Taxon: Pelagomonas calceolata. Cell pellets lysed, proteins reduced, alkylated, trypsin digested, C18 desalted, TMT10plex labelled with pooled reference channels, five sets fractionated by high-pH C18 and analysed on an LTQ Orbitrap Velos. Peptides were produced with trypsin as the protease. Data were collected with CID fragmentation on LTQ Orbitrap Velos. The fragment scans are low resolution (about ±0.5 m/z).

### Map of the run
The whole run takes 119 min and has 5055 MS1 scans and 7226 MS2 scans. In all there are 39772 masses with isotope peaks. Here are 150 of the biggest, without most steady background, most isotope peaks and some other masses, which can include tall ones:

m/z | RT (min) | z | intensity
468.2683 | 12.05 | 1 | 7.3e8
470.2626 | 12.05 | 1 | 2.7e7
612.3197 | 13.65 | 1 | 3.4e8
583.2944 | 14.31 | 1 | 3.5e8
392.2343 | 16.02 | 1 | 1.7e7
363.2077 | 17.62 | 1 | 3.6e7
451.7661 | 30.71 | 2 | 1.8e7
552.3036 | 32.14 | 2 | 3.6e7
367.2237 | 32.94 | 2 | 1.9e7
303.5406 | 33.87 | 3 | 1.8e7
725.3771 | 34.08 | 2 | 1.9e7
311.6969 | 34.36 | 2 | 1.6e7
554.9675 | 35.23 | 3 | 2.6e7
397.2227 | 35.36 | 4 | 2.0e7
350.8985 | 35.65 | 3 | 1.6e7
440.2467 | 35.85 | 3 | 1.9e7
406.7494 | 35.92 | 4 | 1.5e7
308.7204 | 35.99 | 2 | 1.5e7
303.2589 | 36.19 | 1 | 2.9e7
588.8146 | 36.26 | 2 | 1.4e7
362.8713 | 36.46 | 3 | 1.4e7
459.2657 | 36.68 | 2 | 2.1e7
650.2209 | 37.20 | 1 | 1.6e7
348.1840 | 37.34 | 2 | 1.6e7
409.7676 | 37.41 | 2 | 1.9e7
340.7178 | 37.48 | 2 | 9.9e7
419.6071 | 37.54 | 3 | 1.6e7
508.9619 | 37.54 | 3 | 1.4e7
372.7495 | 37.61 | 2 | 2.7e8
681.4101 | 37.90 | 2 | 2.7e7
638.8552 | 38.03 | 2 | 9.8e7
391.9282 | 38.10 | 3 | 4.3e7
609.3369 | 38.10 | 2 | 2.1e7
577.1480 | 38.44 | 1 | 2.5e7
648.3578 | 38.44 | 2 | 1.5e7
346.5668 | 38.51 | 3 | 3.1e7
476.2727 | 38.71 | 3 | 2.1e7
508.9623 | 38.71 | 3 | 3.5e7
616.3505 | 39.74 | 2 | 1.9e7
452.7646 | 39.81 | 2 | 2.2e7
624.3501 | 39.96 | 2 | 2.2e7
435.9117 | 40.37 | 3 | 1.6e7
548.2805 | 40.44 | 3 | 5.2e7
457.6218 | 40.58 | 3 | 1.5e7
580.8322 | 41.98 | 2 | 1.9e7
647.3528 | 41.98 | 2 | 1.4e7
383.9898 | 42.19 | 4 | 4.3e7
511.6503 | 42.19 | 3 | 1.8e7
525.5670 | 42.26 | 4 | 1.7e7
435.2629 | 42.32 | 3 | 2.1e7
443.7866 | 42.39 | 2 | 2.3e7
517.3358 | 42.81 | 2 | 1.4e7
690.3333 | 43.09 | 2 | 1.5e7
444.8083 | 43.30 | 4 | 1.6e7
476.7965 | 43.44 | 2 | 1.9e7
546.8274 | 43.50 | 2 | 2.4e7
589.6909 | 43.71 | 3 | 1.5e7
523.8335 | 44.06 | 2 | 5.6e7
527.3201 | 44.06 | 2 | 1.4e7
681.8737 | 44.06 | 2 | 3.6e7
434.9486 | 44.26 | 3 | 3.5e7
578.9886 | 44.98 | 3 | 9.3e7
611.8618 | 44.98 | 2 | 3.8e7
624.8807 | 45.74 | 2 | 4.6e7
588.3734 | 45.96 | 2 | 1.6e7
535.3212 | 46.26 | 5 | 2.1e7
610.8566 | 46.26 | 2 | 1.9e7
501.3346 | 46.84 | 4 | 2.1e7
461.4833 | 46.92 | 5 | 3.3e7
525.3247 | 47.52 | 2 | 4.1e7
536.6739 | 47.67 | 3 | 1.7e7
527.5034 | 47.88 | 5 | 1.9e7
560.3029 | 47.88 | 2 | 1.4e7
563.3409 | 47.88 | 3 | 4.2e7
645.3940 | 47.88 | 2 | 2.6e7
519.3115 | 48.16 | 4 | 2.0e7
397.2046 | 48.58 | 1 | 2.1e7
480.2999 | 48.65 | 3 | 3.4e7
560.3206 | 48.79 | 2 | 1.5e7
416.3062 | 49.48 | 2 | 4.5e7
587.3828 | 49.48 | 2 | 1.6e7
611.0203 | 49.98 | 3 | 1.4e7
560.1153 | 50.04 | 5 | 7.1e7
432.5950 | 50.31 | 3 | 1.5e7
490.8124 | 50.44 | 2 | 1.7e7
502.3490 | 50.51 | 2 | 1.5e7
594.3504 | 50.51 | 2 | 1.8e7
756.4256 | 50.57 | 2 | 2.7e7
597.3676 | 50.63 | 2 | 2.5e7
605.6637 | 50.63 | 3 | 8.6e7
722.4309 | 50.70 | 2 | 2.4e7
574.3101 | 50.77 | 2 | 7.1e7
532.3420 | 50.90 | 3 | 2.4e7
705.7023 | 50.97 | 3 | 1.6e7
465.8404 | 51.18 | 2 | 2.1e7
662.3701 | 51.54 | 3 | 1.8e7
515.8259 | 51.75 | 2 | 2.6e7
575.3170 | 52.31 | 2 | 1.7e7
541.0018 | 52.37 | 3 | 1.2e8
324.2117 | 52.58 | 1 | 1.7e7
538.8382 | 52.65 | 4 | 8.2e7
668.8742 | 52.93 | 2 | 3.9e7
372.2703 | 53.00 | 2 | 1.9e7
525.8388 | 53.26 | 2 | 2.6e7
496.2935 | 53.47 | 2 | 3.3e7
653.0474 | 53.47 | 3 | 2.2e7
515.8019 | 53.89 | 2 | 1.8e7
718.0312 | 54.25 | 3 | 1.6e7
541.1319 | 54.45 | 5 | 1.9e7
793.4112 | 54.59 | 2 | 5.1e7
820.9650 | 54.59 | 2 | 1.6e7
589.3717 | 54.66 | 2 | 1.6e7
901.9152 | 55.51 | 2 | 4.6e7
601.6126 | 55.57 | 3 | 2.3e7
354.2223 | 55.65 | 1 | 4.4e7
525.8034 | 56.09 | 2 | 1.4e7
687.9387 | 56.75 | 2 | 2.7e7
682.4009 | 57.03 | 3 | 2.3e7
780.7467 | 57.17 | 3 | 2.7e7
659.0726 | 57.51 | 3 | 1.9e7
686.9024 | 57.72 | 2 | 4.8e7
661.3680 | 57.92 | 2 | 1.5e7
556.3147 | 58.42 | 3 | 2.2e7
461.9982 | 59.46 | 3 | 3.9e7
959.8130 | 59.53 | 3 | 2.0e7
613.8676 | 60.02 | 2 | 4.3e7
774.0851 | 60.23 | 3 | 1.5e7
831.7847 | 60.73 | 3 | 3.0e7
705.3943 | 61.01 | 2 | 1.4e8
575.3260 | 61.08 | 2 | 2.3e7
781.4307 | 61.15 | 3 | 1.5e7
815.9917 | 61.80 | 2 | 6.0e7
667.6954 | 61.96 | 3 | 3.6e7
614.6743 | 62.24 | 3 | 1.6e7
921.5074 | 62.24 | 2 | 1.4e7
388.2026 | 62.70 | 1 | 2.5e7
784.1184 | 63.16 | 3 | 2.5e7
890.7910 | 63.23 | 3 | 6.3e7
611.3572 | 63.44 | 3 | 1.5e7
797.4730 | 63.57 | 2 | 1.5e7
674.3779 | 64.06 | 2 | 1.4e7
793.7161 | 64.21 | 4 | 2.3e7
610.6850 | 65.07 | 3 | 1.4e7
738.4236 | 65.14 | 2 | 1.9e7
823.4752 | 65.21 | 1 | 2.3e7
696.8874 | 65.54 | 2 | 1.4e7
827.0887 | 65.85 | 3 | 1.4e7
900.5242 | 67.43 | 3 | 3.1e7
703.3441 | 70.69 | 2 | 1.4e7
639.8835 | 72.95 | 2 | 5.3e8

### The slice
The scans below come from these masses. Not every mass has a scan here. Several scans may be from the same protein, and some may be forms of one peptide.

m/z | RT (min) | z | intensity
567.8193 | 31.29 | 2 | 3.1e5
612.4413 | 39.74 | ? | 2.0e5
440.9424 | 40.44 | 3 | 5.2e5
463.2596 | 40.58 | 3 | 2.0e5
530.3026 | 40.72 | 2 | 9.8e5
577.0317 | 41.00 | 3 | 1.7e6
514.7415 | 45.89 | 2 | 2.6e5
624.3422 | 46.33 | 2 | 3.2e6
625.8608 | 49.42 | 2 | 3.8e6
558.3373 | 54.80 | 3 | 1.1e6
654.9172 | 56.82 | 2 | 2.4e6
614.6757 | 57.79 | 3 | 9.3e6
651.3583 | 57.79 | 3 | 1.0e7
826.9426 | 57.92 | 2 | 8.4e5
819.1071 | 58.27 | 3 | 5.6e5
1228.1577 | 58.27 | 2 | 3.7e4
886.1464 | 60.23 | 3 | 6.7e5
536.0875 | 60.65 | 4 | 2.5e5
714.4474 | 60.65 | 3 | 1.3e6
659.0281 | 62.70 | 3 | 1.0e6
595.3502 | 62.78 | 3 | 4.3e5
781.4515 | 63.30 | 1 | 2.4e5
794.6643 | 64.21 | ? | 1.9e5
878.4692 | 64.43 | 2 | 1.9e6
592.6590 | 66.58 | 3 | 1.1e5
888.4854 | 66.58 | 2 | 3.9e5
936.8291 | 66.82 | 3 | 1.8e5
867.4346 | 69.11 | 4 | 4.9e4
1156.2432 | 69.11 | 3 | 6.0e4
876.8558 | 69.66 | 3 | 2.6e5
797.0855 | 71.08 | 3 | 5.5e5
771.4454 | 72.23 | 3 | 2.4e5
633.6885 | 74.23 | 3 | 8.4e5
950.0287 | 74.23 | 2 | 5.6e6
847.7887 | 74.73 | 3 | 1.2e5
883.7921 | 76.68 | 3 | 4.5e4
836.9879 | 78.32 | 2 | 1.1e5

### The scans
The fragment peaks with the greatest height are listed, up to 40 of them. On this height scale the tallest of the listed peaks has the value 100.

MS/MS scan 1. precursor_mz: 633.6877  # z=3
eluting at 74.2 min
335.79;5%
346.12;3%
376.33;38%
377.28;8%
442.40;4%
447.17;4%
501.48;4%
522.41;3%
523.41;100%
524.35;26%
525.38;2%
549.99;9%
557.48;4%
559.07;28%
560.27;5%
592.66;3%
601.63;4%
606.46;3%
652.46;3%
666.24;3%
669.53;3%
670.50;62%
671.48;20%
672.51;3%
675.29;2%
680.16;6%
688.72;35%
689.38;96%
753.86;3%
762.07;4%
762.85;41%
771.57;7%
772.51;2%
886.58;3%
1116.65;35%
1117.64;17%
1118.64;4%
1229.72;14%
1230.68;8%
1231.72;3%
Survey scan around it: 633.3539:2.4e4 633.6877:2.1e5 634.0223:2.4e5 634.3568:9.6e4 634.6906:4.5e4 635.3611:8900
Ion assignments:
376.33 y_1
377.28 y_1 13C
442.40 b_2
501.48 b_7(2+)
523.41 y_2
524.35 y_2 13C
549.99 b_8-H2O(2+)
557.48 b_3
559.07 b_8(2+)
670.50 y_3 or b_4
688.72 b_10(2+)
762.85 b_11(2+)
771.57 b_5
772.51 b_5 13C
886.58 b_6
1116.65 b_8
1117.64 b_8 13C
1229.72 y_8 or b_9
Proposed peptides:
  [TMT6plex]-VLDLTDDDLFFK[TMT6plex] (prob. 99%)
Protein: Large ribosomal subunit protein uL10-like insertion domain-containing protein (PCAL00307_LOCUS18985, A0A7S4ECC4)

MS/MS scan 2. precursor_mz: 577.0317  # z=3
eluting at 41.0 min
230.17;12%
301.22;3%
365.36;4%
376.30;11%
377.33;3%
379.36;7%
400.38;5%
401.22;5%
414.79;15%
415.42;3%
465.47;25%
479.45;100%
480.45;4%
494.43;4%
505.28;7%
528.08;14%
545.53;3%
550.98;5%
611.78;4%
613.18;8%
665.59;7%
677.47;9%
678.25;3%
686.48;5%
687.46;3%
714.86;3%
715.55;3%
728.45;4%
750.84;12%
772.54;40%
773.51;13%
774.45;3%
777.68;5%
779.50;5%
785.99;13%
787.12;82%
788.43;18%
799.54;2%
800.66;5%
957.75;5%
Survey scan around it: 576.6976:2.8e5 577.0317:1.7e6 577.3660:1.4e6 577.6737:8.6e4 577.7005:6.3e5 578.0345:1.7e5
Ion assignments:
301.22 b_1
376.30 y_1
377.33 y_1 13C
379.36 b_3(2+)
400.38 b_2
414.79 b_4(2+)
479.45 b_5(2+)
505.28 y_2
528.08 b_6(2+)
613.18 b_8(2+)
665.59 y_8(2+)
677.47 b_9(2+)
772.54 y_5
773.51 y_5 13C
800.66 a_4
957.75 b_5
Proposed peptides:
  [TMT6plex]-AVK[TMT6plex]AEPVAEK[TMT6plex] (prob. 99%)
Protein: SHOCT domain-containing protein (PECAL_4P20870, A0A8J2X1G6)

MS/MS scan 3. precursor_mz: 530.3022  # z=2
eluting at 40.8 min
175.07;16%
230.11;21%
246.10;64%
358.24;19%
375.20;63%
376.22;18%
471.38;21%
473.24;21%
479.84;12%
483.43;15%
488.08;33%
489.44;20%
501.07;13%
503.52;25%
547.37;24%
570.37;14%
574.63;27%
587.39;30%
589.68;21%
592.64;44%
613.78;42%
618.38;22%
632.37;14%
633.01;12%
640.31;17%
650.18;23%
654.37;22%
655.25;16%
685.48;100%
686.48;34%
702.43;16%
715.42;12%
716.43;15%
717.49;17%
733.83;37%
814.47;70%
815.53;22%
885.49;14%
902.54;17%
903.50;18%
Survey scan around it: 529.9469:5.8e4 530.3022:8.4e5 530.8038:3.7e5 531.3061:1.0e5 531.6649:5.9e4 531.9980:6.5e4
Ion assignments:
175.07 y_1
246.10 y_2
358.24 b_1
375.20 y_3
376.22 y_3 13C
471.38 b_2
473.24 y_4-NH3
570.37 b_3
685.48 b_4
686.48 b_4 13C
702.43 y_6
814.47 b_5
815.53 b_5 13C
885.49 b_6
Proposed peptides:
  [TMT6plex]-QLVDEAR (prob. 99%)
Protein: V-type proton ATPase subunit E (PECAL_3P11590, A0A8J2SEB7)

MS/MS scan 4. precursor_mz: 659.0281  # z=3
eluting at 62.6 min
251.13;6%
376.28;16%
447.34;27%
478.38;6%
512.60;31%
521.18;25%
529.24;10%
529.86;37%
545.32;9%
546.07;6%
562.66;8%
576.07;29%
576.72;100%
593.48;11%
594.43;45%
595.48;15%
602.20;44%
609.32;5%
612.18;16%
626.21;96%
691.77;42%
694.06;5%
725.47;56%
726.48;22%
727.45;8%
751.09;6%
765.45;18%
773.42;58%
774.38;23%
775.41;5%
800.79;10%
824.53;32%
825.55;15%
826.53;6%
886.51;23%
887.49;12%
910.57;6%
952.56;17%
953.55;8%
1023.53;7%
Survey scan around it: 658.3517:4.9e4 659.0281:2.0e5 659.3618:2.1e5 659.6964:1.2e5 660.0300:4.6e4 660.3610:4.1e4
Ion assignments:
376.28 y_1
447.34 y_2
478.38 y_10(3+)
512.60 b_7(2+)
545.32 y_7(2+)
576.72 b_8(2+)
594.43 y_3
595.48 y_3 13C
602.20 y_8(2+)
626.21 b_9(2+)
691.77 b_10(2+)
725.47 y_4
726.48 y_4 13C
773.42 b_5 or y_11(2+)
800.79 b_12(2+)
824.53 y_5
825.55 y_5 13C
886.51 b_6
887.49 b_6 13C
952.56 y_6
953.55 y_6 13C
1023.53 b_7
Proposed peptides:
  [TMT6plex]-AELDDIHQVMFAK[TMT6plex] (prob. 99%)
Protein: proline--tRNA ligase (PCAL00307_LOCUS8096, A0A7S4E688)

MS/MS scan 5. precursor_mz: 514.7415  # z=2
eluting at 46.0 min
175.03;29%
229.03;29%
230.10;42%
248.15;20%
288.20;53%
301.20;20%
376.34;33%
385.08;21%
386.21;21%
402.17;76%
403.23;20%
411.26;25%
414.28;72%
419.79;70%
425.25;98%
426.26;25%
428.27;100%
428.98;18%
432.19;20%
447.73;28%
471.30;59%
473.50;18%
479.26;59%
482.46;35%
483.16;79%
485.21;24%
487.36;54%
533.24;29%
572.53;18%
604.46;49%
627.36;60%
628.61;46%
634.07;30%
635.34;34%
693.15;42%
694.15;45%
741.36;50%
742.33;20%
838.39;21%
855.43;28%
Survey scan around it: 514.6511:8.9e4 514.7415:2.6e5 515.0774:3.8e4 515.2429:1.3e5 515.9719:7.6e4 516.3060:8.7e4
Ion assignments:
175.03 y_1
288.20 y_2
385.08 b_3-NH3
402.17 b_3
403.23 b_3 13C
425.25 y_3
426.26 y_3 13C
428.27 y_7(2+)
533.24 b_4
627.36 y_5
741.36 y_6
742.33 y_6 13C
838.39 y_7-NH3
855.43 y_7
Proposed peptides:
  [Acetyl]-MNNMAHLR (prob. 99%)
Protein: RRM domain-containing protein (PCAL00307_LOCUS7203, A0A7S3ZS12)

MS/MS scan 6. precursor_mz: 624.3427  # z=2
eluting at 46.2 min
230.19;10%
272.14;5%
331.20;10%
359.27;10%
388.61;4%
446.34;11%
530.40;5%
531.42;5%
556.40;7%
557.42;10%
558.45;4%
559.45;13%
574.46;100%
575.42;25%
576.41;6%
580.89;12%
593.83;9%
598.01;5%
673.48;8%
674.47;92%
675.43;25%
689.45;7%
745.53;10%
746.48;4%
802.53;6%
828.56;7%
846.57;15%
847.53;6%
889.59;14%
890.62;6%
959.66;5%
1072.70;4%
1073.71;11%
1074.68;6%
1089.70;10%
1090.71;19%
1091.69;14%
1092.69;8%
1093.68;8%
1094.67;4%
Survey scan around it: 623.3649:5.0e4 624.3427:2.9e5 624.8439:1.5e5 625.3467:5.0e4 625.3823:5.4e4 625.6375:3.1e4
Ion assignments:
331.20 a_1
359.27 b_1
446.34 b_2
556.40 y_5-H2O
557.42 y_5-NH3
558.45 y_5-NH3 13C
559.45 b_3
574.46 y_5
575.42 y_5 13C
674.47 b_4
675.43 b_4 13C
689.45 y_6
745.53 b_5
746.48 b_5 13C
802.53 y_7
828.56 b_6-H2O
846.57 b_6
847.53 b_6 13C
889.59 y_8
890.62 y_8 13C
959.66 b_7
1073.71 b_8
1074.68 b_8 13C
Proposed peptides:
  [TMT6plex]-ESIDATLNR (prob. 99%)
Protein: Photosynthesis system II assembly factor Ycf48/Hcf136-like domain-containing protein (PCAL00307_LOCUS17800, A0A7S4A3E8)

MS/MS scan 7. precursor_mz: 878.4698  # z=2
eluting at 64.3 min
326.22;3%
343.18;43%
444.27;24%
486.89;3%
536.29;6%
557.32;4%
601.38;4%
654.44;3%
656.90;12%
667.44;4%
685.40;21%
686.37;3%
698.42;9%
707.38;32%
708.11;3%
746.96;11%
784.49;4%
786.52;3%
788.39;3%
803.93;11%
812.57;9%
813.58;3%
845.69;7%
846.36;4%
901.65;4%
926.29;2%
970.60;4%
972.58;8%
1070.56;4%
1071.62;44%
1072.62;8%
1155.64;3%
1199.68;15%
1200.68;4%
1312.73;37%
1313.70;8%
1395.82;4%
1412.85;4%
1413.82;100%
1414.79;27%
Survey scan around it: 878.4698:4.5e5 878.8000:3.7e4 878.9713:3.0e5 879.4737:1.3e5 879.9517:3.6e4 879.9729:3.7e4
Ion assignments:
326.22 y_3-NH3
343.18 y_3
444.27 y_4
557.32 y_5
601.38 b_3
667.44 y_6-H2O
685.40 y_6
686.37 y_6 13C
784.49 y_7
786.52 b_5
901.65 b_6
970.60 y_9
972.58 b_7
1071.62 b_8
1072.62 b_8 13C
1155.64 y_11
1199.68 b_9
1200.68 b_9 13C
1312.73 b_10
1313.70 b_10 13C
1395.82 b_11-H2O
1413.82 b_11
1414.79 b_11 13C
Proposed peptides:
  [TMT6plex]-ELEGQDAVQLTPLN (prob. 99%)
Protein: Amine oxidase (PECAL_3P16910, A0A8J2WXS0)

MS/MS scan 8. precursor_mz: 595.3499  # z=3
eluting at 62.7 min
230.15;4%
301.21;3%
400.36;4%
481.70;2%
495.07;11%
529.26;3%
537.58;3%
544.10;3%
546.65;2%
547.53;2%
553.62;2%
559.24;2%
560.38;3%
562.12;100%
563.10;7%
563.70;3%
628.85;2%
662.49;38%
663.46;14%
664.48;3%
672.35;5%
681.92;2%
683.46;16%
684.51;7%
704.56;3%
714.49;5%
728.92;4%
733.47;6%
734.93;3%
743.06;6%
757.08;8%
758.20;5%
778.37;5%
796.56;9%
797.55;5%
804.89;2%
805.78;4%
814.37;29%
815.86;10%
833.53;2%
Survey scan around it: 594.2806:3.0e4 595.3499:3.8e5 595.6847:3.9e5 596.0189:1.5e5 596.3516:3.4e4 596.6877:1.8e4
Ion assignments:
301.21 b_1
400.36 b_2
495.07 b_7(2+)
562.12 y_11(2+)
662.49 b_4
663.46 b_4 13C
683.46 y_7
684.51 y_7 13C
733.47 b_5
757.08 b_13(2+)
796.56 y_8
797.55 y_8 13C
Proposed peptides:
  [TMT6plex]-AVFDAVRLPGSLGPR (prob. 99%)
Protein: C3H1-type domain-containing protein (PECAL_2P32080, A0A8J2SC50)

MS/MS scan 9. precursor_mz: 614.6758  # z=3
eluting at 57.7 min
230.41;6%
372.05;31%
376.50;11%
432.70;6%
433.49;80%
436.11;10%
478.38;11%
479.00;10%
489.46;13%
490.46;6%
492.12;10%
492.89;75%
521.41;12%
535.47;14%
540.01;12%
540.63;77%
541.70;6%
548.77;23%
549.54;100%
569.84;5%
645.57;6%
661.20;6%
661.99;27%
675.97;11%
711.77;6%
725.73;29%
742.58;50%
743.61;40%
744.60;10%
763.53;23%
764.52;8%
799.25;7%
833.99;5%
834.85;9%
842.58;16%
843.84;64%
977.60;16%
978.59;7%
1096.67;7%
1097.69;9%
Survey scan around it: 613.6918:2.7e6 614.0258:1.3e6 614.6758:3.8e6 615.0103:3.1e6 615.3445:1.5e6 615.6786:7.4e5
Ion assignments:
433.49 b_3(2+)
489.46 y_8(2+)
521.41 y_4
540.63 b_5(2+)
725.73 b_8(2+)
763.53 y_6
764.52 y_6 13C
799.25 b_9(2+)
834.85 b_10(2+)
977.60 y_8
978.59 y_8 13C
Proposed peptides:
  [TMT6plex]-K[TMT6plex]YDVDLEQFAR (prob. 95%)
Protein: 50S ribosomal protein L28 (PCAL00307_LOCUS3000, A0A7S3ZMH3)

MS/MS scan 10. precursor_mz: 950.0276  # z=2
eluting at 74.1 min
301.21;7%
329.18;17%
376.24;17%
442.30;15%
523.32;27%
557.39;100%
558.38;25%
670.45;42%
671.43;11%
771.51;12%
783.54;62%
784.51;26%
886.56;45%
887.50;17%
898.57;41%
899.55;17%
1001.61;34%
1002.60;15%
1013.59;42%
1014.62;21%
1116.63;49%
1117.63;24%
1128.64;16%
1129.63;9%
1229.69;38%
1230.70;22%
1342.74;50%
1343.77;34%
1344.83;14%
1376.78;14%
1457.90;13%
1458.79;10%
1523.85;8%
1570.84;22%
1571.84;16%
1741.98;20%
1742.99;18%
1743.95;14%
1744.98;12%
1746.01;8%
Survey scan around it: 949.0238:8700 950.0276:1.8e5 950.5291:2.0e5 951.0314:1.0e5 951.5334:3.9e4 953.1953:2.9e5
Same neutral mass as scan 1, at another charge and at about the same time. The peaks in common include scan 1's b_2, b_3, b_5, b_6, b_8, y_1 and y_2.
Ion assignments:
301.21 a_1
329.18 b_1
376.24 y_1
442.30 b_2
523.32 y_2
557.39 b_3
558.38 b_3 13C
670.45 y_3 or b_4
771.51 b_5
783.54 y_4
784.51 y_4 13C
886.56 b_6
887.50 b_6 13C
898.57 y_5
899.55 y_5 13C
1001.61 b_7
1002.60 b_7 13C
1013.59 y_6
1014.62 y_6 13C
1116.63 b_8
1117.63 b_8 13C
1128.64 y_7
1129.63 y_7 13C
1229.69 y_8
1230.70 y_8 13C
1342.74 y_9
1343.77 y_9 13C
1376.78 b_10
1457.90 y_10
1458.79 y_10 13C
1523.85 b_11
1570.84 y_11
1571.84 y_11 13C
Proposed peptides:
  [TMT6plex]-VLDLTDDDLFFK[TMT6plex] (prob. 99%)
Protein: Large ribosomal subunit protein uL10-like insertion domain-containing protein (PCAL00307_LOCUS18985, A0A7S4ECC4)

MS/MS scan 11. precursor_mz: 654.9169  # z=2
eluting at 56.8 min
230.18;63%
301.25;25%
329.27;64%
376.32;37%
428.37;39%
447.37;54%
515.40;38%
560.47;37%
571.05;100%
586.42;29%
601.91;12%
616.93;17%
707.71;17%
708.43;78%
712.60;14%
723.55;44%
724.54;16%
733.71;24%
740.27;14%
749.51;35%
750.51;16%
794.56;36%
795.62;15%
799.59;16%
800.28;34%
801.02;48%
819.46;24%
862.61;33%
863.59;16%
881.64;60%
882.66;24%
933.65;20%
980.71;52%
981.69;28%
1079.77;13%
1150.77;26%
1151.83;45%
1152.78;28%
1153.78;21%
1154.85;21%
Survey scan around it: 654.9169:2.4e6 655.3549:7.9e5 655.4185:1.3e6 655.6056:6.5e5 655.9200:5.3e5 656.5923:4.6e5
Ion assignments:
301.25 a_1
329.27 b_1
376.32 y_1
428.37 b_2
447.37 y_2
515.40 b_3
560.47 y_3
586.42 b_4
723.55 y_4
724.54 y_4 13C
749.51 b_5
750.51 b_5 13C
794.56 y_5
795.62 y_5 13C
862.61 b_6
881.64 y_6
882.66 y_6 13C
933.65 b_7
980.71 y_7
981.69 y_7 13C
Proposed peptides:
  [TMT6plex]-VVSAYLAK[TMT6plex] (prob. 99%)
Protein: Large ribosomal subunit protein uL10-like insertion domain-containing protein (PCAL00307_LOCUS18985, A0A7S4ECC4)

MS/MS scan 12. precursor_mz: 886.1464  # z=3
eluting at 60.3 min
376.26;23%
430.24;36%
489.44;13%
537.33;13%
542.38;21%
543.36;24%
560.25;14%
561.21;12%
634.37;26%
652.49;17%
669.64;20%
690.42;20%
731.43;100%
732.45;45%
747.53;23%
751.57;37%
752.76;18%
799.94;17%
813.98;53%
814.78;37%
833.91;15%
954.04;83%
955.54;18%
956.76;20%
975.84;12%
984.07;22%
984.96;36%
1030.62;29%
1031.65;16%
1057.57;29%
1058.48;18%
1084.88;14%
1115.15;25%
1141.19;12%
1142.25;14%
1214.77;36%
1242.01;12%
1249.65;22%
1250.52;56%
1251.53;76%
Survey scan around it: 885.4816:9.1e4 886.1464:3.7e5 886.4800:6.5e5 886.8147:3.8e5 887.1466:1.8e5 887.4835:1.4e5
Ion assignments:
376.26 y_1
430.24 b_2
489.44 y_2
543.36 b_3
634.37 y_3-H2O
652.49 y_3
669.64 y_7(2+)
690.42 b_4
747.53 b_5
751.57 y_4
752.76 y_4 13C
813.98 y_9(2+)
955.54 y_12(2+)
984.07 y_13(2+)
1030.62 b_8
1031.65 b_8 13C
1057.57 y_14(2+)
1084.88 b_15(2+)
1141.19 b_16(2+)
Proposed peptides:
  [TMT6plex]-AEIFGPADC[Carbamidomethyl]ENK[TMT6plex]DVYLK[TMT6plex] (prob. 99%)
Protein: Thioredoxin domain-containing protein (PECAL_1P21310, A0A8J2WXM7)

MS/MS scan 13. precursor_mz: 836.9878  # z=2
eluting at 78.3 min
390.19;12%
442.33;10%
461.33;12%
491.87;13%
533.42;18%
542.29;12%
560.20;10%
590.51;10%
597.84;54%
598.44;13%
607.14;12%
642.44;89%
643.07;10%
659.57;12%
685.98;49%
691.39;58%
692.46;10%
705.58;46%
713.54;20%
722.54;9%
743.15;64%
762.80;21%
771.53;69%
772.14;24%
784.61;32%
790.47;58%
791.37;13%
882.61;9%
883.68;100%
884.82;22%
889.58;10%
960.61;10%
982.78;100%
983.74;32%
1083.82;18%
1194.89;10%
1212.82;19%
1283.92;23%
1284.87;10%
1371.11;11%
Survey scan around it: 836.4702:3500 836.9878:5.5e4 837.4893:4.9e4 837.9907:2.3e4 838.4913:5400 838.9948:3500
Ion assignments:
390.19 y_5
442.33 b_2
461.33 y_6
590.51 y_7
691.39 y_8
692.46 y_8 13C
713.54 b_5
784.61 b_6
790.47 y_9
791.37 y_9 13C
883.68 b_7
884.82 b_7 13C
889.58 y_10
960.61 y_11
982.78 b_8
983.74 b_8 13C
1083.82 b_9
1194.89 b_10-H2O
1212.82 b_10
1283.92 b_11
1284.87 b_11 13C
Proposed peptides:
  [TMT6plex]-VLSALAVVTEASGGGL (prob. 99%)
Protein: SET domain-containing protein (PECAL_3P12520, A0A8J2WWI7)

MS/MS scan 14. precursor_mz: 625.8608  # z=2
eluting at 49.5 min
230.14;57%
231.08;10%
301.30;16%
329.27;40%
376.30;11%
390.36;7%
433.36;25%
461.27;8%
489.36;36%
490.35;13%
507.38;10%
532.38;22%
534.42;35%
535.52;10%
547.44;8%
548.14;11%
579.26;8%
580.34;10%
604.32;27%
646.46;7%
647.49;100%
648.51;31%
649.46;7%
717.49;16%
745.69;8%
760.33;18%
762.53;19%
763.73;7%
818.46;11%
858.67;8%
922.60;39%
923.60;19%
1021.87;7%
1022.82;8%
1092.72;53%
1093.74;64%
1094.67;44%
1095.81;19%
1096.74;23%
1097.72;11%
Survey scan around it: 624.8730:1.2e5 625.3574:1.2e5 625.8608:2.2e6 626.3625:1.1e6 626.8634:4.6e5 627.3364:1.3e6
Ion assignments:
301.30 a_1
329.27 b_1
376.30 y_1
433.36 y_2
461.27 a_2
489.36 b_2
490.35 b_2 13C
534.42 y_3
535.52 y_3 13C
604.32 b_3
647.49 y_4
648.51 y_4 13C
717.49 b_4
762.53 y_5
763.73 y_5 13C
818.46 b_5
922.60 y_6
923.60 y_6 13C
Proposed peptides:
  [TMT6plex]-VC[Carbamidomethyl]DLTGK[TMT6plex] (prob. 99%)
Protein: 50S ribosomal protein L28 (PCAL00307_LOCUS3000, A0A7S3ZMH3)

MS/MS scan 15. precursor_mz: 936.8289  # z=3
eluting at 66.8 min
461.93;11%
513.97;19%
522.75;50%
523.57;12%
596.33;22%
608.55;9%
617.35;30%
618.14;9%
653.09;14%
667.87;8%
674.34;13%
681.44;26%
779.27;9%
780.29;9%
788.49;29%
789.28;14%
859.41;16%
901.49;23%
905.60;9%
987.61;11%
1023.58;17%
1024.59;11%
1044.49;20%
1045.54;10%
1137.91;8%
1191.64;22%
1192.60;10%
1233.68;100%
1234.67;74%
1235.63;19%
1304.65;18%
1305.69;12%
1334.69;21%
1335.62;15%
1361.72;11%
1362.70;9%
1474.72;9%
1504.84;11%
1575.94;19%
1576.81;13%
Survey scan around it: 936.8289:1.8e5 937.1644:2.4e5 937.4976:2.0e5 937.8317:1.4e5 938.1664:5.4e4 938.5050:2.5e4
Ion assignments:
461.93 y_8(2+)
522.75 b_8(2+)
617.35 y_11(2+)
667.87 y_12(2+)
674.34 b_4
681.44 b_11(2+)
788.49 b_13(2+)
859.41 b_6
987.61 b_7
1023.58 y_9
1024.59 y_9 13C
1044.49 b_8
1045.54 b_8 13C
1191.64 b_9
1192.60 b_9 13C
1233.68 y_11
1234.67 y_11 13C
1304.65 b_10
1305.69 b_10 13C
1334.69 y_12
1335.62 y_12 13C
1361.72 b_11
1362.70 b_11 13C
1474.72 b_12
1504.84 y_14
1575.94 b_13
1576.81 b_13 13C
Proposed peptides:
  [TMT6plex]-LSEDGQQGFLGLTPLTPAALHEER (prob. 90%)
Protein: Uncharacterized protein (PECAL_1P10060, A0A8J2S579)

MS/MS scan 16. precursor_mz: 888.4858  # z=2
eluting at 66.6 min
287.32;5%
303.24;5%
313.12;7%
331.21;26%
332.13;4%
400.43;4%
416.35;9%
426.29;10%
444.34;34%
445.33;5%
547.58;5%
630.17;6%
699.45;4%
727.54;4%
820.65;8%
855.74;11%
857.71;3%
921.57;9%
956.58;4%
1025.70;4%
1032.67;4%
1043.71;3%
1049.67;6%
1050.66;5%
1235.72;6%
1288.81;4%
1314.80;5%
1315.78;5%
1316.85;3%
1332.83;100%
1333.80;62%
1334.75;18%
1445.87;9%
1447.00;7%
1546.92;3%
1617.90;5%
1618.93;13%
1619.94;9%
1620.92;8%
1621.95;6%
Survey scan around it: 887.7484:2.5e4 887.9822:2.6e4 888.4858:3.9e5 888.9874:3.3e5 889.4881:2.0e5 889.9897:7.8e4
Ion assignments:
303.24 a_1
331.21 b_1
416.35 a_2
426.29 b_2-H2O
444.34 b_2
445.33 b_2 13C
547.58 y_5
699.45 a_4
727.54 b_4
820.65 y_7
855.74 b_5
921.57 y_8
956.58 b_6
1025.70 b_7-H2O
1032.67 y_9-NH3
1043.71 b_7
1049.67 y_9
1235.72 y_10
1314.80 y_11-H2O
1315.78 y_11-NH3
1316.85 y_11-NH3 13C
1332.83 y_11
1333.80 y_11 13C
1445.87 y_12
1447.00 y_12 13C
Proposed peptides:
  [TMT6plex]-TIPWQTSWGLTTR (prob. 99%)
Protein: proline--tRNA ligase (PCAL00307_LOCUS8096, A0A7S4E688)

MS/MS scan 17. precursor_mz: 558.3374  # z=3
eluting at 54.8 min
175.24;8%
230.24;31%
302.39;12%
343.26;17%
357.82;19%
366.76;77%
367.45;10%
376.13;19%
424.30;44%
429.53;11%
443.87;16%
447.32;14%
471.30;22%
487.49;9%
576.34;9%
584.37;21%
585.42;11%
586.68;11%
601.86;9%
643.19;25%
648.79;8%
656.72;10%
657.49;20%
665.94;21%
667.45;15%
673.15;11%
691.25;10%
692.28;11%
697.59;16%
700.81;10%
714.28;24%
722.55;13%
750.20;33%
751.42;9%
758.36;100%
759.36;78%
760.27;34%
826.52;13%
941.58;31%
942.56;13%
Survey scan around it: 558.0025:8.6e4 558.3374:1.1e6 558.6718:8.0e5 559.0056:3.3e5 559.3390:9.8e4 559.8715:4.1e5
Ion assignments:
175.24 y_1
302.39 y_3(2+)
343.26 b_1
366.76 y_4(2+)
424.30 y_5(2+)
471.30 b_2 or b_6(2+)
584.37 b_3
601.86 y_8(2+)
665.94 y_9(2+)
697.59 b_4
750.20 b_9(2+)
826.52 b_5
941.58 b_6
942.56 b_6 13C
Proposed peptides:
  [TMT6plex]-IQLLEDEK[TMT6plex]AR (prob. 99%)
Protein: Uncharacterized protein (PECAL_1P32800, A0A8J2SAS7)

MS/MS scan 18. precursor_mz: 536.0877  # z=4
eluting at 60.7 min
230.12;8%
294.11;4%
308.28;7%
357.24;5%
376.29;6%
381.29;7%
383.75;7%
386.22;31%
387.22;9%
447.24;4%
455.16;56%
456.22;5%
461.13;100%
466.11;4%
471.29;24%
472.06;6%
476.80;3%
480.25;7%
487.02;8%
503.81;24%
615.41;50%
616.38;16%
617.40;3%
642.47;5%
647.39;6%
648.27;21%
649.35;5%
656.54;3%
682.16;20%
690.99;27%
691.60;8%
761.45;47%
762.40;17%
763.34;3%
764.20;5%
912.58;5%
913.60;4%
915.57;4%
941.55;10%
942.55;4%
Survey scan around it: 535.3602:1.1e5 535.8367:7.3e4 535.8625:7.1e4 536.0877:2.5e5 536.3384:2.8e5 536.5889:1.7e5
Ion assignments:
308.28 y_4(2+)
376.29 y_1
447.24 y_2
455.16 y_9-H2O(3+)
461.13 y_9(3+)
471.29 b_7-H2O(2+)
480.25 b_7(2+)
487.02 y_5(2+)
615.41 y_4
616.38 y_4 13C
642.47 y_8(2+)
648.27 b_4
649.35 b_4 13C
682.16 y_9-H2O(2+)
690.99 y_9(2+)
761.45 b_5
762.40 b_5 13C
764.20 b_10(2+)
941.55 b_7-H2O
942.55 b_7-H2O 13C
Proposed peptides:
  [TMT6plex]-FAEALPTLPK[TMT6plex]PAAK[TMT6plex] (prob. 99%)
Protein: Uncharacterized protein (PECAL_4P07620, A0A8J2WZ99)

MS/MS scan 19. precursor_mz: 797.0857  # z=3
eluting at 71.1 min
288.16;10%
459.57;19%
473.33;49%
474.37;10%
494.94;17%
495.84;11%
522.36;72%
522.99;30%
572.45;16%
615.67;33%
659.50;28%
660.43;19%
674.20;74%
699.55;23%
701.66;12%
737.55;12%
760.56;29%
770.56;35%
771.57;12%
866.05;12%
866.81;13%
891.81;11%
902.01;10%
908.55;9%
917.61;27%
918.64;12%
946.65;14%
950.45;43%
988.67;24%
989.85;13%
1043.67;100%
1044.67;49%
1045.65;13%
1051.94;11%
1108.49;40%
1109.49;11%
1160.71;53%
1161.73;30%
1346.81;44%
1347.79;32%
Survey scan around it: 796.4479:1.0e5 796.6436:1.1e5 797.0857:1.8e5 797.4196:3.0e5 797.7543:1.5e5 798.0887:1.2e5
Ion assignments:
288.16 y_2
459.57 b_7(2+)
473.33 y_4
474.37 y_4 13C
494.94 b_8(2+)
522.36 y_10(2+)
572.45 y_5
615.67 y_11(2+)
659.50 y_6
674.20 b_11(2+)
699.55 b_5
701.66 y_13(2+)
760.56 y_7
770.56 b_6
771.57 b_6 13C
866.05 b_15(2+)
917.61 b_7
918.64 b_7 13C
946.65 y_9
988.67 b_8
989.85 b_8 13C
1043.67 y_10
1044.67 y_10 13C
1051.94 b_19(2+)
1108.49 b_20(2+)
1160.71 b_10
1161.73 b_10 13C
1346.81 b_11
1347.79 b_11 13C
Proposed peptides:
  [TMT6plex]-VGDVVAFAGDWPGETSVGQIR (prob. 99%)
Protein: Uncharacterized protein (PECAL_4P27010, A0A8J2X0R8)

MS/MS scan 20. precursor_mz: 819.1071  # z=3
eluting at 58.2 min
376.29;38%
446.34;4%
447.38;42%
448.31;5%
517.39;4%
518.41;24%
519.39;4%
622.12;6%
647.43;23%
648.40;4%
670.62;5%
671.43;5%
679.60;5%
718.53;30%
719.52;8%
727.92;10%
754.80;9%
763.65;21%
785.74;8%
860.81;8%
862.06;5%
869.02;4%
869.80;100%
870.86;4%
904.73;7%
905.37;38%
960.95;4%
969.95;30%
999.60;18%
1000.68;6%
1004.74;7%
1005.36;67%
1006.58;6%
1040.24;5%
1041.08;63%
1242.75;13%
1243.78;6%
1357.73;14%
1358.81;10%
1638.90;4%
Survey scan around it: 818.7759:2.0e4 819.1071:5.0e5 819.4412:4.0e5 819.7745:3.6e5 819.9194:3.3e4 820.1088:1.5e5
Ion assignments:
376.29 y_1
447.38 y_2
448.31 y_2 13C
518.41 y_3
519.39 y_3 13C
622.12 b_9(2+)
647.43 y_4
648.40 y_4 13C
670.62 b_10-H2O(2+)
679.60 b_10(2+)
718.53 y_5
719.52 y_5 13C
727.92 b_11(2+)
754.80 b_12-H2O(2+) or b_12-NH3(2+)
763.65 b_12(2+)
785.74 y_13(2+)
869.80 b_14(2+)
905.37 b_15(2+)
969.95 b_16(2+)
999.60 b_7
1000.68 b_7 13C
1005.36 b_17(2+)
1242.75 b_9
1243.78 b_9 13C
1357.73 b_10
1358.81 b_10 13C
1638.90 b_13
Proposed peptides:
  [TMT6plex]-QDPTNTINEDPALVAEAAK[TMT6plex] (prob. 99%)
Protein: SHOCT domain-containing protein (PECAL_4P20870, A0A8J2X1G6)

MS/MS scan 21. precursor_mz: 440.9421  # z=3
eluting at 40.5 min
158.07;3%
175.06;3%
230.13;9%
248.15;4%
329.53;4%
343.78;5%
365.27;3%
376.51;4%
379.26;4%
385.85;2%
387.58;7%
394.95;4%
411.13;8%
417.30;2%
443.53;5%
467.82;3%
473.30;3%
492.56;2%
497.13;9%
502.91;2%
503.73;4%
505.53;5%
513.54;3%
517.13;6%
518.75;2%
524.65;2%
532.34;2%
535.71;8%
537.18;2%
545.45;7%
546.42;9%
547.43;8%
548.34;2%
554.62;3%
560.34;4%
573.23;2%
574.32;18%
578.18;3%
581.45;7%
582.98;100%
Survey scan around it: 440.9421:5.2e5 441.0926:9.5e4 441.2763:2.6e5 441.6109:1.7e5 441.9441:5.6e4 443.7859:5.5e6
Ion assignments:
175.06 y_1
497.13 y_7(2+)
574.32 b_7(2+)
Proposed peptides:
  [TMT6plex]-VK[TMT6plex]AQFGGR (prob. 80%)
  something else (prob. 20%)
Protein: phosphoglycerate dehydrogenase (PECAL_5P06040, A0A8J2WQ86), if the peptide is right

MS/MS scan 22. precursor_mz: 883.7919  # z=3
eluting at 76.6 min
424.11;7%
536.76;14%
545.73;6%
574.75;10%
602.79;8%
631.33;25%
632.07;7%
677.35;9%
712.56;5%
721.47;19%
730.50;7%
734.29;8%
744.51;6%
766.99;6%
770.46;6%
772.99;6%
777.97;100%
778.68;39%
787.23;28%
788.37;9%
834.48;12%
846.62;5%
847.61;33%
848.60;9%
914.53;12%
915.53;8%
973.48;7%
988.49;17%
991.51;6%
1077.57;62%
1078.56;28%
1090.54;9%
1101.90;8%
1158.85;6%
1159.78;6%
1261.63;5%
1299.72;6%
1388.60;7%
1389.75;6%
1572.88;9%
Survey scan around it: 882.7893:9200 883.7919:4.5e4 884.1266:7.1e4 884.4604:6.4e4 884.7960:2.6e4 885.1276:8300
Ion assignments:
631.33 b_12(2+)
677.35 b_4
721.47 b_14-H2O(2+)
730.50 b_14(2+)
734.29 b_5
777.97 b_15-H2O(2+)
787.23 b_15(2+)
847.61 b_6
848.60 b_6 13C
973.48 b_8-H2O
991.51 b_8
1077.57 y_10
1078.56 y_10 13C
1090.54 b_9
1101.90 b_21(2+)
1158.85 b_22(2+)
1261.63 b_12
1388.60 y_13
1389.75 y_13 13C
1572.88 b_15
Proposed peptides:
  [TMT6plex]-GQVYGIGSVGGGPTLPSFGELLDEA (prob. 90%)
Protein: phosphoglycerate dehydrogenase (PECAL_5P06040, A0A8J2WQ86)

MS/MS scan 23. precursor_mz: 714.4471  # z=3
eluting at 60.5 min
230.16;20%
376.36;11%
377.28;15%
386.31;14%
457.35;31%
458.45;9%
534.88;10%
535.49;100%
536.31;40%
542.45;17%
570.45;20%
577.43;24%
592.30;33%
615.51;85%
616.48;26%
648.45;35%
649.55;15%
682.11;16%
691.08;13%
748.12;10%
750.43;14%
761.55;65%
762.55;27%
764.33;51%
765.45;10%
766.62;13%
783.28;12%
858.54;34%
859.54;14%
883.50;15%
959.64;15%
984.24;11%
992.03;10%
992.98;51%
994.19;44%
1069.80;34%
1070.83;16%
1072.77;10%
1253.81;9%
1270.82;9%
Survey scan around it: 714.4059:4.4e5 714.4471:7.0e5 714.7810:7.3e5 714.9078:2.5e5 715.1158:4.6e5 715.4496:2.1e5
Same neutral mass as scan 18, at another charge and at about the same time. Recurring here: that scan's b_4, b_5, b_10(2+), y_1, y_4 and y_9(2+).
Ion assignments:
376.36 y_1
377.28 b_1
535.49 y_6(2+)
577.43 b_3
592.30 y_7(2+)
615.51 y_4
616.48 y_4 13C
648.45 b_4
649.55 b_4 13C
682.11 y_9-H2O(2+)
691.08 y_9(2+)
761.55 b_5
762.55 b_5 13C
764.33 b_10(2+)
783.28 y_11(2+)
858.54 b_6
859.54 b_6 13C
883.50 b_13(2+) or y_13(2+)
959.64 b_7
1069.80 y_6
1070.83 y_6 13C
1072.77 b_8
Proposed peptides:
  [TMT6plex]-FAEALPTLPK[TMT6plex]PAAK[TMT6plex] (prob. 99%)
Protein: Uncharacterized protein (PECAL_4P07620, A0A8J2WZ99)

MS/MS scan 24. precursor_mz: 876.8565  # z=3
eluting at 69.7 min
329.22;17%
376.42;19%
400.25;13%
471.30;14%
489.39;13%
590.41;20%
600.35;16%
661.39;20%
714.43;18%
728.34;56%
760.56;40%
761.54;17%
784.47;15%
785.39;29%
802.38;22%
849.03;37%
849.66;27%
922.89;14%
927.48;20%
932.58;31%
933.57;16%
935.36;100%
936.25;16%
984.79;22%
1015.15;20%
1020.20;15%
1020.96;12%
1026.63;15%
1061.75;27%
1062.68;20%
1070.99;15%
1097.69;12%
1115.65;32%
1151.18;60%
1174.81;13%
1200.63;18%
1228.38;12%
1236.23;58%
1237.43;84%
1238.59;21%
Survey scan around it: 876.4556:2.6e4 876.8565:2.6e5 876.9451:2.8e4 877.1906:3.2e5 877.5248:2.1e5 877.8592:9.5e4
Ion assignments:
329.22 b_1
376.42 y_1
400.25 b_2
471.30 b_3
489.39 y_2
590.41 y_3
600.35 b_4
661.39 y_4
714.43 b_5
728.34 b_11(2+)
760.56 y_5
761.54 y_5 13C
784.47 b_12(2+)
785.39 b_6
802.38 y_11(2+)
849.03 b_13(2+)
922.89 y_14(2+)
927.48 b_8
932.58 y_7
933.57 y_7 13C
935.36 b_15(2+)
984.79 b_16(2+)
1015.15 y_16(2+)
1020.20 b_17(2+)
1026.63 b_9
1061.75 y_8 or b_18-H2O(2+)
1097.69 b_10
1174.81 y_9
Proposed peptides:
  [TMT6plex]-VAAENAAAVAK[TMT6plex]LEGDVATLK[TMT6plex] (prob. 99%)
Protein: Uncharacterized protein (PCAL00307_LOCUS5593, A0A7S4E5C5)

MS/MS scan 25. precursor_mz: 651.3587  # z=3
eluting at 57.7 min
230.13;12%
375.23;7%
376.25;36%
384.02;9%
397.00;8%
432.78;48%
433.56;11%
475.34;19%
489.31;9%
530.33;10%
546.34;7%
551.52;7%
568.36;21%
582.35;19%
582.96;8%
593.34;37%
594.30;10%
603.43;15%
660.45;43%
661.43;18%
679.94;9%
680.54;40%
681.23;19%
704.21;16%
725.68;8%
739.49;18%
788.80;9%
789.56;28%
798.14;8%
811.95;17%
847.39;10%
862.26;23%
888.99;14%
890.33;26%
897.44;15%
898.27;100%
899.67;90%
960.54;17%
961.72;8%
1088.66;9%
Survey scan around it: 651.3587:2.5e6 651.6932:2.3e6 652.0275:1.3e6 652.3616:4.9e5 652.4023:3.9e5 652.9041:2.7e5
Ion assignments:
375.23 b_4(2+)
376.25 y_1
432.78 b_5(2+)
475.34 y_2
489.31 b_6(2+)
546.34 y_3
582.35 b_7(2+)
593.34 b_3
594.30 b_3 13C
603.43 y_4
660.45 y_5
661.43 y_5 13C
680.54 y_10(2+)
704.21 b_10(2+)
739.49 b_11(2+)
788.80 b_12(2+)
789.56 y_6
847.39 b_5-NH3
960.54 b_6-NH3
961.72 b_6-NH3 13C
1088.66 y_8
Proposed peptides:
  [TMT6plex]-TFDRDLWEGGAVK[TMT6plex] (prob. 99%)
Protein: Thioredoxin domain-containing protein (PECAL_1P21310, A0A8J2WXM7)

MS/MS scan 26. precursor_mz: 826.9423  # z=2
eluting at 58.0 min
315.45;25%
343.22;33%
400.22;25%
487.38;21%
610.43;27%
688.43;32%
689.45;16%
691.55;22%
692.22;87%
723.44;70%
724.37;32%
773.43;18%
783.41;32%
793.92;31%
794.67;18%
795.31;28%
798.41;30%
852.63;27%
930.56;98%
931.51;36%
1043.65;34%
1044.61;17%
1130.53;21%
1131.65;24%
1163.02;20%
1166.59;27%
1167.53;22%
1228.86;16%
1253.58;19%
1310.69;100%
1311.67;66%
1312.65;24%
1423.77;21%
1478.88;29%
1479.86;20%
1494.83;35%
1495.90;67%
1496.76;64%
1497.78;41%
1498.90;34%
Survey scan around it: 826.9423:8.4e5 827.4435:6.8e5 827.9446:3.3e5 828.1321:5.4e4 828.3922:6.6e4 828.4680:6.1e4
Ion assignments:
315.45 a_1
343.22 b_1
400.22 b_2
487.38 b_3
610.43 y_6
688.43 b_6
689.45 b_6 13C
723.44 y_7
724.37 y_7 13C
783.41 b_7-H2O
852.63 y_8
930.56 b_8
931.51 b_8 13C
1043.65 b_9
1044.61 b_9 13C
1130.53 b_10
1166.59 y_12
1167.53 y_12 13C
1253.58 y_13
1310.69 y_14
1311.67 y_14 13C
1478.88 b_14
1479.86 b_14 13C
Proposed peptides:
  [TMT6plex]-IGSGGSLEISSGGFR (prob. 99%)
Protein: Uncharacterized protein (PECAL_4P27390, A0A8J2SUZ3)

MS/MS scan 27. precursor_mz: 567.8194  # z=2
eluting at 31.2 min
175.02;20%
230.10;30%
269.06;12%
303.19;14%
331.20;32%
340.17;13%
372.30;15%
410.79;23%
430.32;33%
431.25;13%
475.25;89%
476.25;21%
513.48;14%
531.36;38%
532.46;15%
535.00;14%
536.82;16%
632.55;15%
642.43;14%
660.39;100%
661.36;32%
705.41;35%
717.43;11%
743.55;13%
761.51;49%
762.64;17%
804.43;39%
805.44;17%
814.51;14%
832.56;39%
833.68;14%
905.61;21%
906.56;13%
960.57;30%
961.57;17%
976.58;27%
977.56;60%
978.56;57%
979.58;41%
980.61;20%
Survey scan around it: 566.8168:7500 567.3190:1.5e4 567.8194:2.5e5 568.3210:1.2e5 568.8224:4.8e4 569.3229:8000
Ion assignments:
175.02 y_1
303.19 y_2
331.20 b_1
430.32 b_2
431.25 b_2 13C
475.25 y_4
476.25 y_4 13C
513.48 b_3-H2O
531.36 b_3
532.46 b_3 13C
642.43 b_4-H2O
660.39 b_4
661.36 b_4 13C
705.41 y_6
761.51 b_5
762.64 b_5 13C
804.43 y_7
805.44 y_7 13C
814.51 b_6-H2O
832.56 b_6
833.68 b_6 13C
960.57 b_7
961.57 b_7 13C
Proposed peptides:
  [TMT6plex]-TVTETAQR (prob. 99%)
Protein: Uncharacterized protein (PCAL00307_LOCUS3863, A0A7S3ZNJ9)

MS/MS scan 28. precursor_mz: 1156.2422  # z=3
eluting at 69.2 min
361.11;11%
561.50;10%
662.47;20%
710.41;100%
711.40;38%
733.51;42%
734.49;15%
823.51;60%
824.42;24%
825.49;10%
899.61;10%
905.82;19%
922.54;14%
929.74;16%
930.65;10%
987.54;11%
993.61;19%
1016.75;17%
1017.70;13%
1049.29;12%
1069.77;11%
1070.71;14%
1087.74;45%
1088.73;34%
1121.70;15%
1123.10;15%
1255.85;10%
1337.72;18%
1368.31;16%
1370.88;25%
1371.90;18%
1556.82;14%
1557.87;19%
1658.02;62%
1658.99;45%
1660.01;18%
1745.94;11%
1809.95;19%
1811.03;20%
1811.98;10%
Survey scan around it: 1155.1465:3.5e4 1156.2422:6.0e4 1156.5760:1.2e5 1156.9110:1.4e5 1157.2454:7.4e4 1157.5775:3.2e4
Ion assignments:
561.50 b_3
662.47 b_4
710.41 y_6
711.40 y_6 13C
733.51 b_5
734.49 b_5 13C
823.51 y_7
824.42 y_7 13C
905.82 y_17(2+)
922.54 y_8
929.74 b_7
930.65 b_7 13C
993.61 y_9
1016.75 b_8
1017.70 b_8 13C
1049.29 y_19(2+)
1069.77 b_9-H2O
1070.71 b_9-NH3
1087.74 b_9
1088.73 b_9 13C
1121.70 y_11
1255.85 b_11
1337.72 y_13
1370.88 b_12
1371.90 b_12 13C
1556.82 b_13
1658.02 b_14
1658.99 b_14 13C
1809.95 y_17
1811.03 y_17 13C
Proposed peptides:
  [TMT6plex]-ALFTAPVSAPADWTPLM[Oxidation]DSEGAAVLPHDEGR (prob. 99%)
Protein: Prolyl endopeptidase (PECAL_3P07890, A0A8J2SMU2)

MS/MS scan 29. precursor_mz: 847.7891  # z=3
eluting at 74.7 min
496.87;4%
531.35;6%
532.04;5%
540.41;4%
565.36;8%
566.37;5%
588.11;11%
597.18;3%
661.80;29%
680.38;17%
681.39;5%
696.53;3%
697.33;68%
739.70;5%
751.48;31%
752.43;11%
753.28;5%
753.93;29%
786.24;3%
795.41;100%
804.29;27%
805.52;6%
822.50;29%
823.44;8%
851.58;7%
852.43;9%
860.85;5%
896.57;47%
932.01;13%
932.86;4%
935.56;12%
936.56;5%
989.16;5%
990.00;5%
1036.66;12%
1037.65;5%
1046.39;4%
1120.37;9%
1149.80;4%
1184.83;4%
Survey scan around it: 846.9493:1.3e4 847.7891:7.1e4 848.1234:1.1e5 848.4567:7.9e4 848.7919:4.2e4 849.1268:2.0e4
Ion assignments:
496.87 b_7(2+)
540.41 b_8(2+)
565.36 y_4
588.11 b_9-H2O(2+)
661.80 b_10(2+)
680.38 y_5
681.39 y_5 13C
697.33 b_11(2+)
751.48 y_6
752.43 y_6 13C
753.93 b_12(2+)
795.41 b_13-H2O(2+) or b_13-NH3(2+)
804.29 b_13(2+)
822.50 y_7
823.44 y_7 13C
851.58 b_14-H2O(2+)
932.01 b_16(2+)
935.56 y_8
936.56 y_8 13C
989.16 b_17(2+)
1036.66 y_9
1037.65 y_9 13C
1046.39 b_18(2+)
1149.80 y_10
Proposed peptides:
  [TMT6plex]-LAHLEAQSLEALTLAADNFER (prob. 99%)
Protein: Thioredoxin domain-containing protein (PECAL_1P21310, A0A8J2WXM7)

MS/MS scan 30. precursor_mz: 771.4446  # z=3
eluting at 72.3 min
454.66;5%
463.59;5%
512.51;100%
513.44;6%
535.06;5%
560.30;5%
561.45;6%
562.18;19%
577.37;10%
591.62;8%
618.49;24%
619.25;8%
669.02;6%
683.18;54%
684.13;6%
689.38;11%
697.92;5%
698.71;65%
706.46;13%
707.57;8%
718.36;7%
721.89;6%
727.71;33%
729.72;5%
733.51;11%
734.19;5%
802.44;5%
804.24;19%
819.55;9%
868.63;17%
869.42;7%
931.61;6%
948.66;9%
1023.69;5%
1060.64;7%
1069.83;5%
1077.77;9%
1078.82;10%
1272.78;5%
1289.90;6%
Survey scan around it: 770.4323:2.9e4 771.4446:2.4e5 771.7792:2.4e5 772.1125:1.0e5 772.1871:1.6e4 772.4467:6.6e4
Ion assignments:
512.51 b_8(2+)
560.30 y_3-NH3
562.18 b_9(2+)
577.37 y_3
618.49 b_10(2+)
683.18 b_11(2+)
689.38 y_4-NH3
698.71 b_15(3+)
706.46 y_4
727.71 b_16(3+)
802.44 y_5-NH3
804.24 b_13(2+)
819.55 y_5
868.63 b_14(2+)
931.61 y_6-NH3
948.66 y_6
1023.69 b_8
1060.64 y_7-NH3
1077.77 y_7
1272.78 y_9-NH3
1289.90 y_9
Proposed peptides:
  [TMT6plex]-GARPLALDVLEELEK[TMT6plex]SN (prob. 99%)
Protein: Uncharacterized protein (PECAL_5P06320, A0A8J2SYA2)

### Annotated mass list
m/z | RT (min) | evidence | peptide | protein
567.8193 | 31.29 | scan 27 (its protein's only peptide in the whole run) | [TMT6plex]-TVTETAQR | Uncharacterized protein (A0A7S3ZNJ9) (rests on one peptide)
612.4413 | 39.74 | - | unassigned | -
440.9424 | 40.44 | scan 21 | [TMT6plex]-VK[TMT6plex]AQFGGR (uncertain) | phosphoglycerate dehydrogenase (A0A8J2WQ86), if the peptide is right
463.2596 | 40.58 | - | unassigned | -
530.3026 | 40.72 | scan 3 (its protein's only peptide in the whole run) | [TMT6plex]-QLVDEAR | V-type proton ATPase subunit E (A0A8J2SEB7) (rests on one peptide)
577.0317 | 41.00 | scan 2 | [TMT6plex]-AVK[TMT6plex]AEPVAEK[TMT6plex] | SHOCT domain-containing protein (A0A8J2X1G6)
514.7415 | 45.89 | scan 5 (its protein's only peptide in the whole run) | [Acetyl]-MNNMAHLR | RRM domain-containing protein (A0A7S3ZS12) (rests on one peptide)
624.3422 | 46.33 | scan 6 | [TMT6plex]-ESIDATLNR | Photosynthesis system II assembly factor Ycf48/Hcf136-like domain-containing protein (A0A7S4A3E8)
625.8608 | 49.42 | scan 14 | [TMT6plex]-VC[Carbamidomethyl]DLTGK[TMT6plex] | 50S ribosomal protein L28 (A0A7S3ZMH3)
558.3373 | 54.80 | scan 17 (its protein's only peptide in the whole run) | [TMT6plex]-IQLLEDEK[TMT6plex]AR | Uncharacterized protein (A0A8J2SAS7) (rests on one peptide)
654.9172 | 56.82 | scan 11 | [TMT6plex]-VVSAYLAK[TMT6plex] | Large ribosomal subunit protein uL10-like insertion domain-containing protein (A0A7S4ECC4)
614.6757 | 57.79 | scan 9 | [TMT6plex]-K[TMT6plex]YDVDLEQFAR | 50S ribosomal protein L28 (A0A7S3ZMH3)
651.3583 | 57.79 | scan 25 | [TMT6plex]-TFDRDLWEGGAVK[TMT6plex] | Thioredoxin domain-containing protein (A0A8J2WXM7)
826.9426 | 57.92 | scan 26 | [TMT6plex]-IGSGGSLEISSGGFR | Uncharacterized protein (A0A8J2SUZ3)
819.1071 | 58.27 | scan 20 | [TMT6plex]-QDPTNTINEDPALVAEAAK[TMT6plex] | SHOCT domain-containing protein (A0A8J2X1G6)
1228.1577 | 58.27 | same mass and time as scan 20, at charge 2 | [TMT6plex]-QDPTNTINEDPALVAEAAK[TMT6plex] | SHOCT domain-containing protein (A0A8J2X1G6)
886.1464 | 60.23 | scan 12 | [TMT6plex]-AEIFGPADC[Carbamidomethyl]ENK[TMT6plex]DVYLK[TMT6plex] | Thioredoxin domain-containing protein (A0A8J2WXM7)
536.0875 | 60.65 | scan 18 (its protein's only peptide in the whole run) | [TMT6plex]-FAEALPTLPK[TMT6plex]PAAK[TMT6plex] | Uncharacterized protein (A0A8J2WZ99) (rests on one peptide)
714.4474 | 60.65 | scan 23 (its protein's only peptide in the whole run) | [TMT6plex]-FAEALPTLPK[TMT6plex]PAAK[TMT6plex] | Uncharacterized protein (A0A8J2WZ99) (rests on one peptide)
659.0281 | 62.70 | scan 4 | [TMT6plex]-AELDDIHQVMFAK[TMT6plex] | proline--tRNA ligase (A0A7S4E688)
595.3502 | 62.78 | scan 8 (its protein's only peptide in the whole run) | [TMT6plex]-AVFDAVRLPGSLGPR | C3H1-type domain-containing protein (A0A8J2SC50) (rests on one peptide)
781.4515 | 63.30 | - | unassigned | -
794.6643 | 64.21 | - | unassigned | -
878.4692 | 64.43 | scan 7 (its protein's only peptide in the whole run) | [TMT6plex]-ELEGQDAVQLTPLN | Amine oxidase (A0A8J2WXS0) (rests on one peptide)
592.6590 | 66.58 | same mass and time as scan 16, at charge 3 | [TMT6plex]-TIPWQTSWGLTTR | proline--tRNA ligase (A0A7S4E688)
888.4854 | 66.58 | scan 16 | [TMT6plex]-TIPWQTSWGLTTR | proline--tRNA ligase (A0A7S4E688)
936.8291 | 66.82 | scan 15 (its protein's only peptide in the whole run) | [TMT6plex]-LSEDGQQGFLGLTPLTPAALHEER | Uncharacterized protein (A0A8J2S579) (rests on one peptide)
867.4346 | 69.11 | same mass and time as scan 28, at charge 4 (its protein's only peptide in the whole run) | [TMT6plex]-ALFTAPVSAPADWTPLM[Oxidation]DSEGAAVLPHDEGR | Prolyl endopeptidase (A0A8J2SMU2) (rests on one peptide)
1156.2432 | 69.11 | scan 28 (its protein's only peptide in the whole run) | [TMT6plex]-ALFTAPVSAPADWTPLM[Oxidation]DSEGAAVLPHDEGR | Prolyl endopeptidase (A0A8J2SMU2) (rests on one peptide)
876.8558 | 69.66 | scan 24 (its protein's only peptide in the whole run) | [TMT6plex]-VAAENAAAVAK[TMT6plex]LEGDVATLK[TMT6plex] | Uncharacterized protein (A0A7S4E5C5) (rests on one peptide)
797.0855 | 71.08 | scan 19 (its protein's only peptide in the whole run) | [TMT6plex]-VGDVVAFAGDWPGETSVGQIR | Uncharacterized protein (A0A8J2X0R8) (rests on one peptide)
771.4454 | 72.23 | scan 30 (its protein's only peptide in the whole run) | [TMT6plex]-GARPLALDVLEELEK[TMT6plex]SN | Uncharacterized protein (A0A8J2SYA2) (rests on one peptide)
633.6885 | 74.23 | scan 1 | [TMT6plex]-VLDLTDDDLFFK[TMT6plex] | Large ribosomal subunit protein uL10-like insertion domain-containing protein (A0A7S4ECC4)
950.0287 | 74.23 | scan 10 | [TMT6plex]-VLDLTDDDLFFK[TMT6plex] | Large ribosomal subunit protein uL10-like insertion domain-containing protein (A0A7S4ECC4)
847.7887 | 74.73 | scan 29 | [TMT6plex]-LAHLEAQSLEALTLAADNFER | Thioredoxin domain-containing protein (A0A8J2WXM7)
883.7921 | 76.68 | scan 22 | [TMT6plex]-GQVYGIGSVGGGPTLPSFGELLDEA | phosphoglycerate dehydrogenase (A0A8J2WQ86)
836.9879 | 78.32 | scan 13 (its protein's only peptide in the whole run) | [TMT6plex]-VLSALAVVTEASGGGL | SET domain-containing protein (A0A8J2WWI7) (rests on one peptide)

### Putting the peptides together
- Scans 1, 10 and 11: 2 peptides of Large ribosomal subunit protein uL10-like insertion domain-containing protein (PCAL00307_LOCUS18985, A0A7S4ECC4). These scans cover residues 70-77 and 211-222 of its 329 residues.
- Scans 2 and 20: 2 peptides of SHOCT domain-containing protein (PECAL_4P20870, A0A8J2X1G6). These scans cover residues 240-268 of its 295 residues.
- Scans 4 and 16: 2 peptides of proline--tRNA ligase (PCAL00307_LOCUS8096, A0A7S4E688). These scans cover residues 524-536 and 657-669 of its 757 residues.
- Scans 9 and 14: 2 peptides of 50S ribosomal protein L28 (PCAL00307_LOCUS3000, A0A7S3ZMH3). These scans cover residues 140-146 and 207-217 of its 217 residues.
- Scans 12, 25 and 29: 3 peptides of Thioredoxin domain-containing protein (PECAL_1P21310, A0A8J2WXM7). These scans cover residues 46-66, 124-140 and 312-324 of its 420 residues.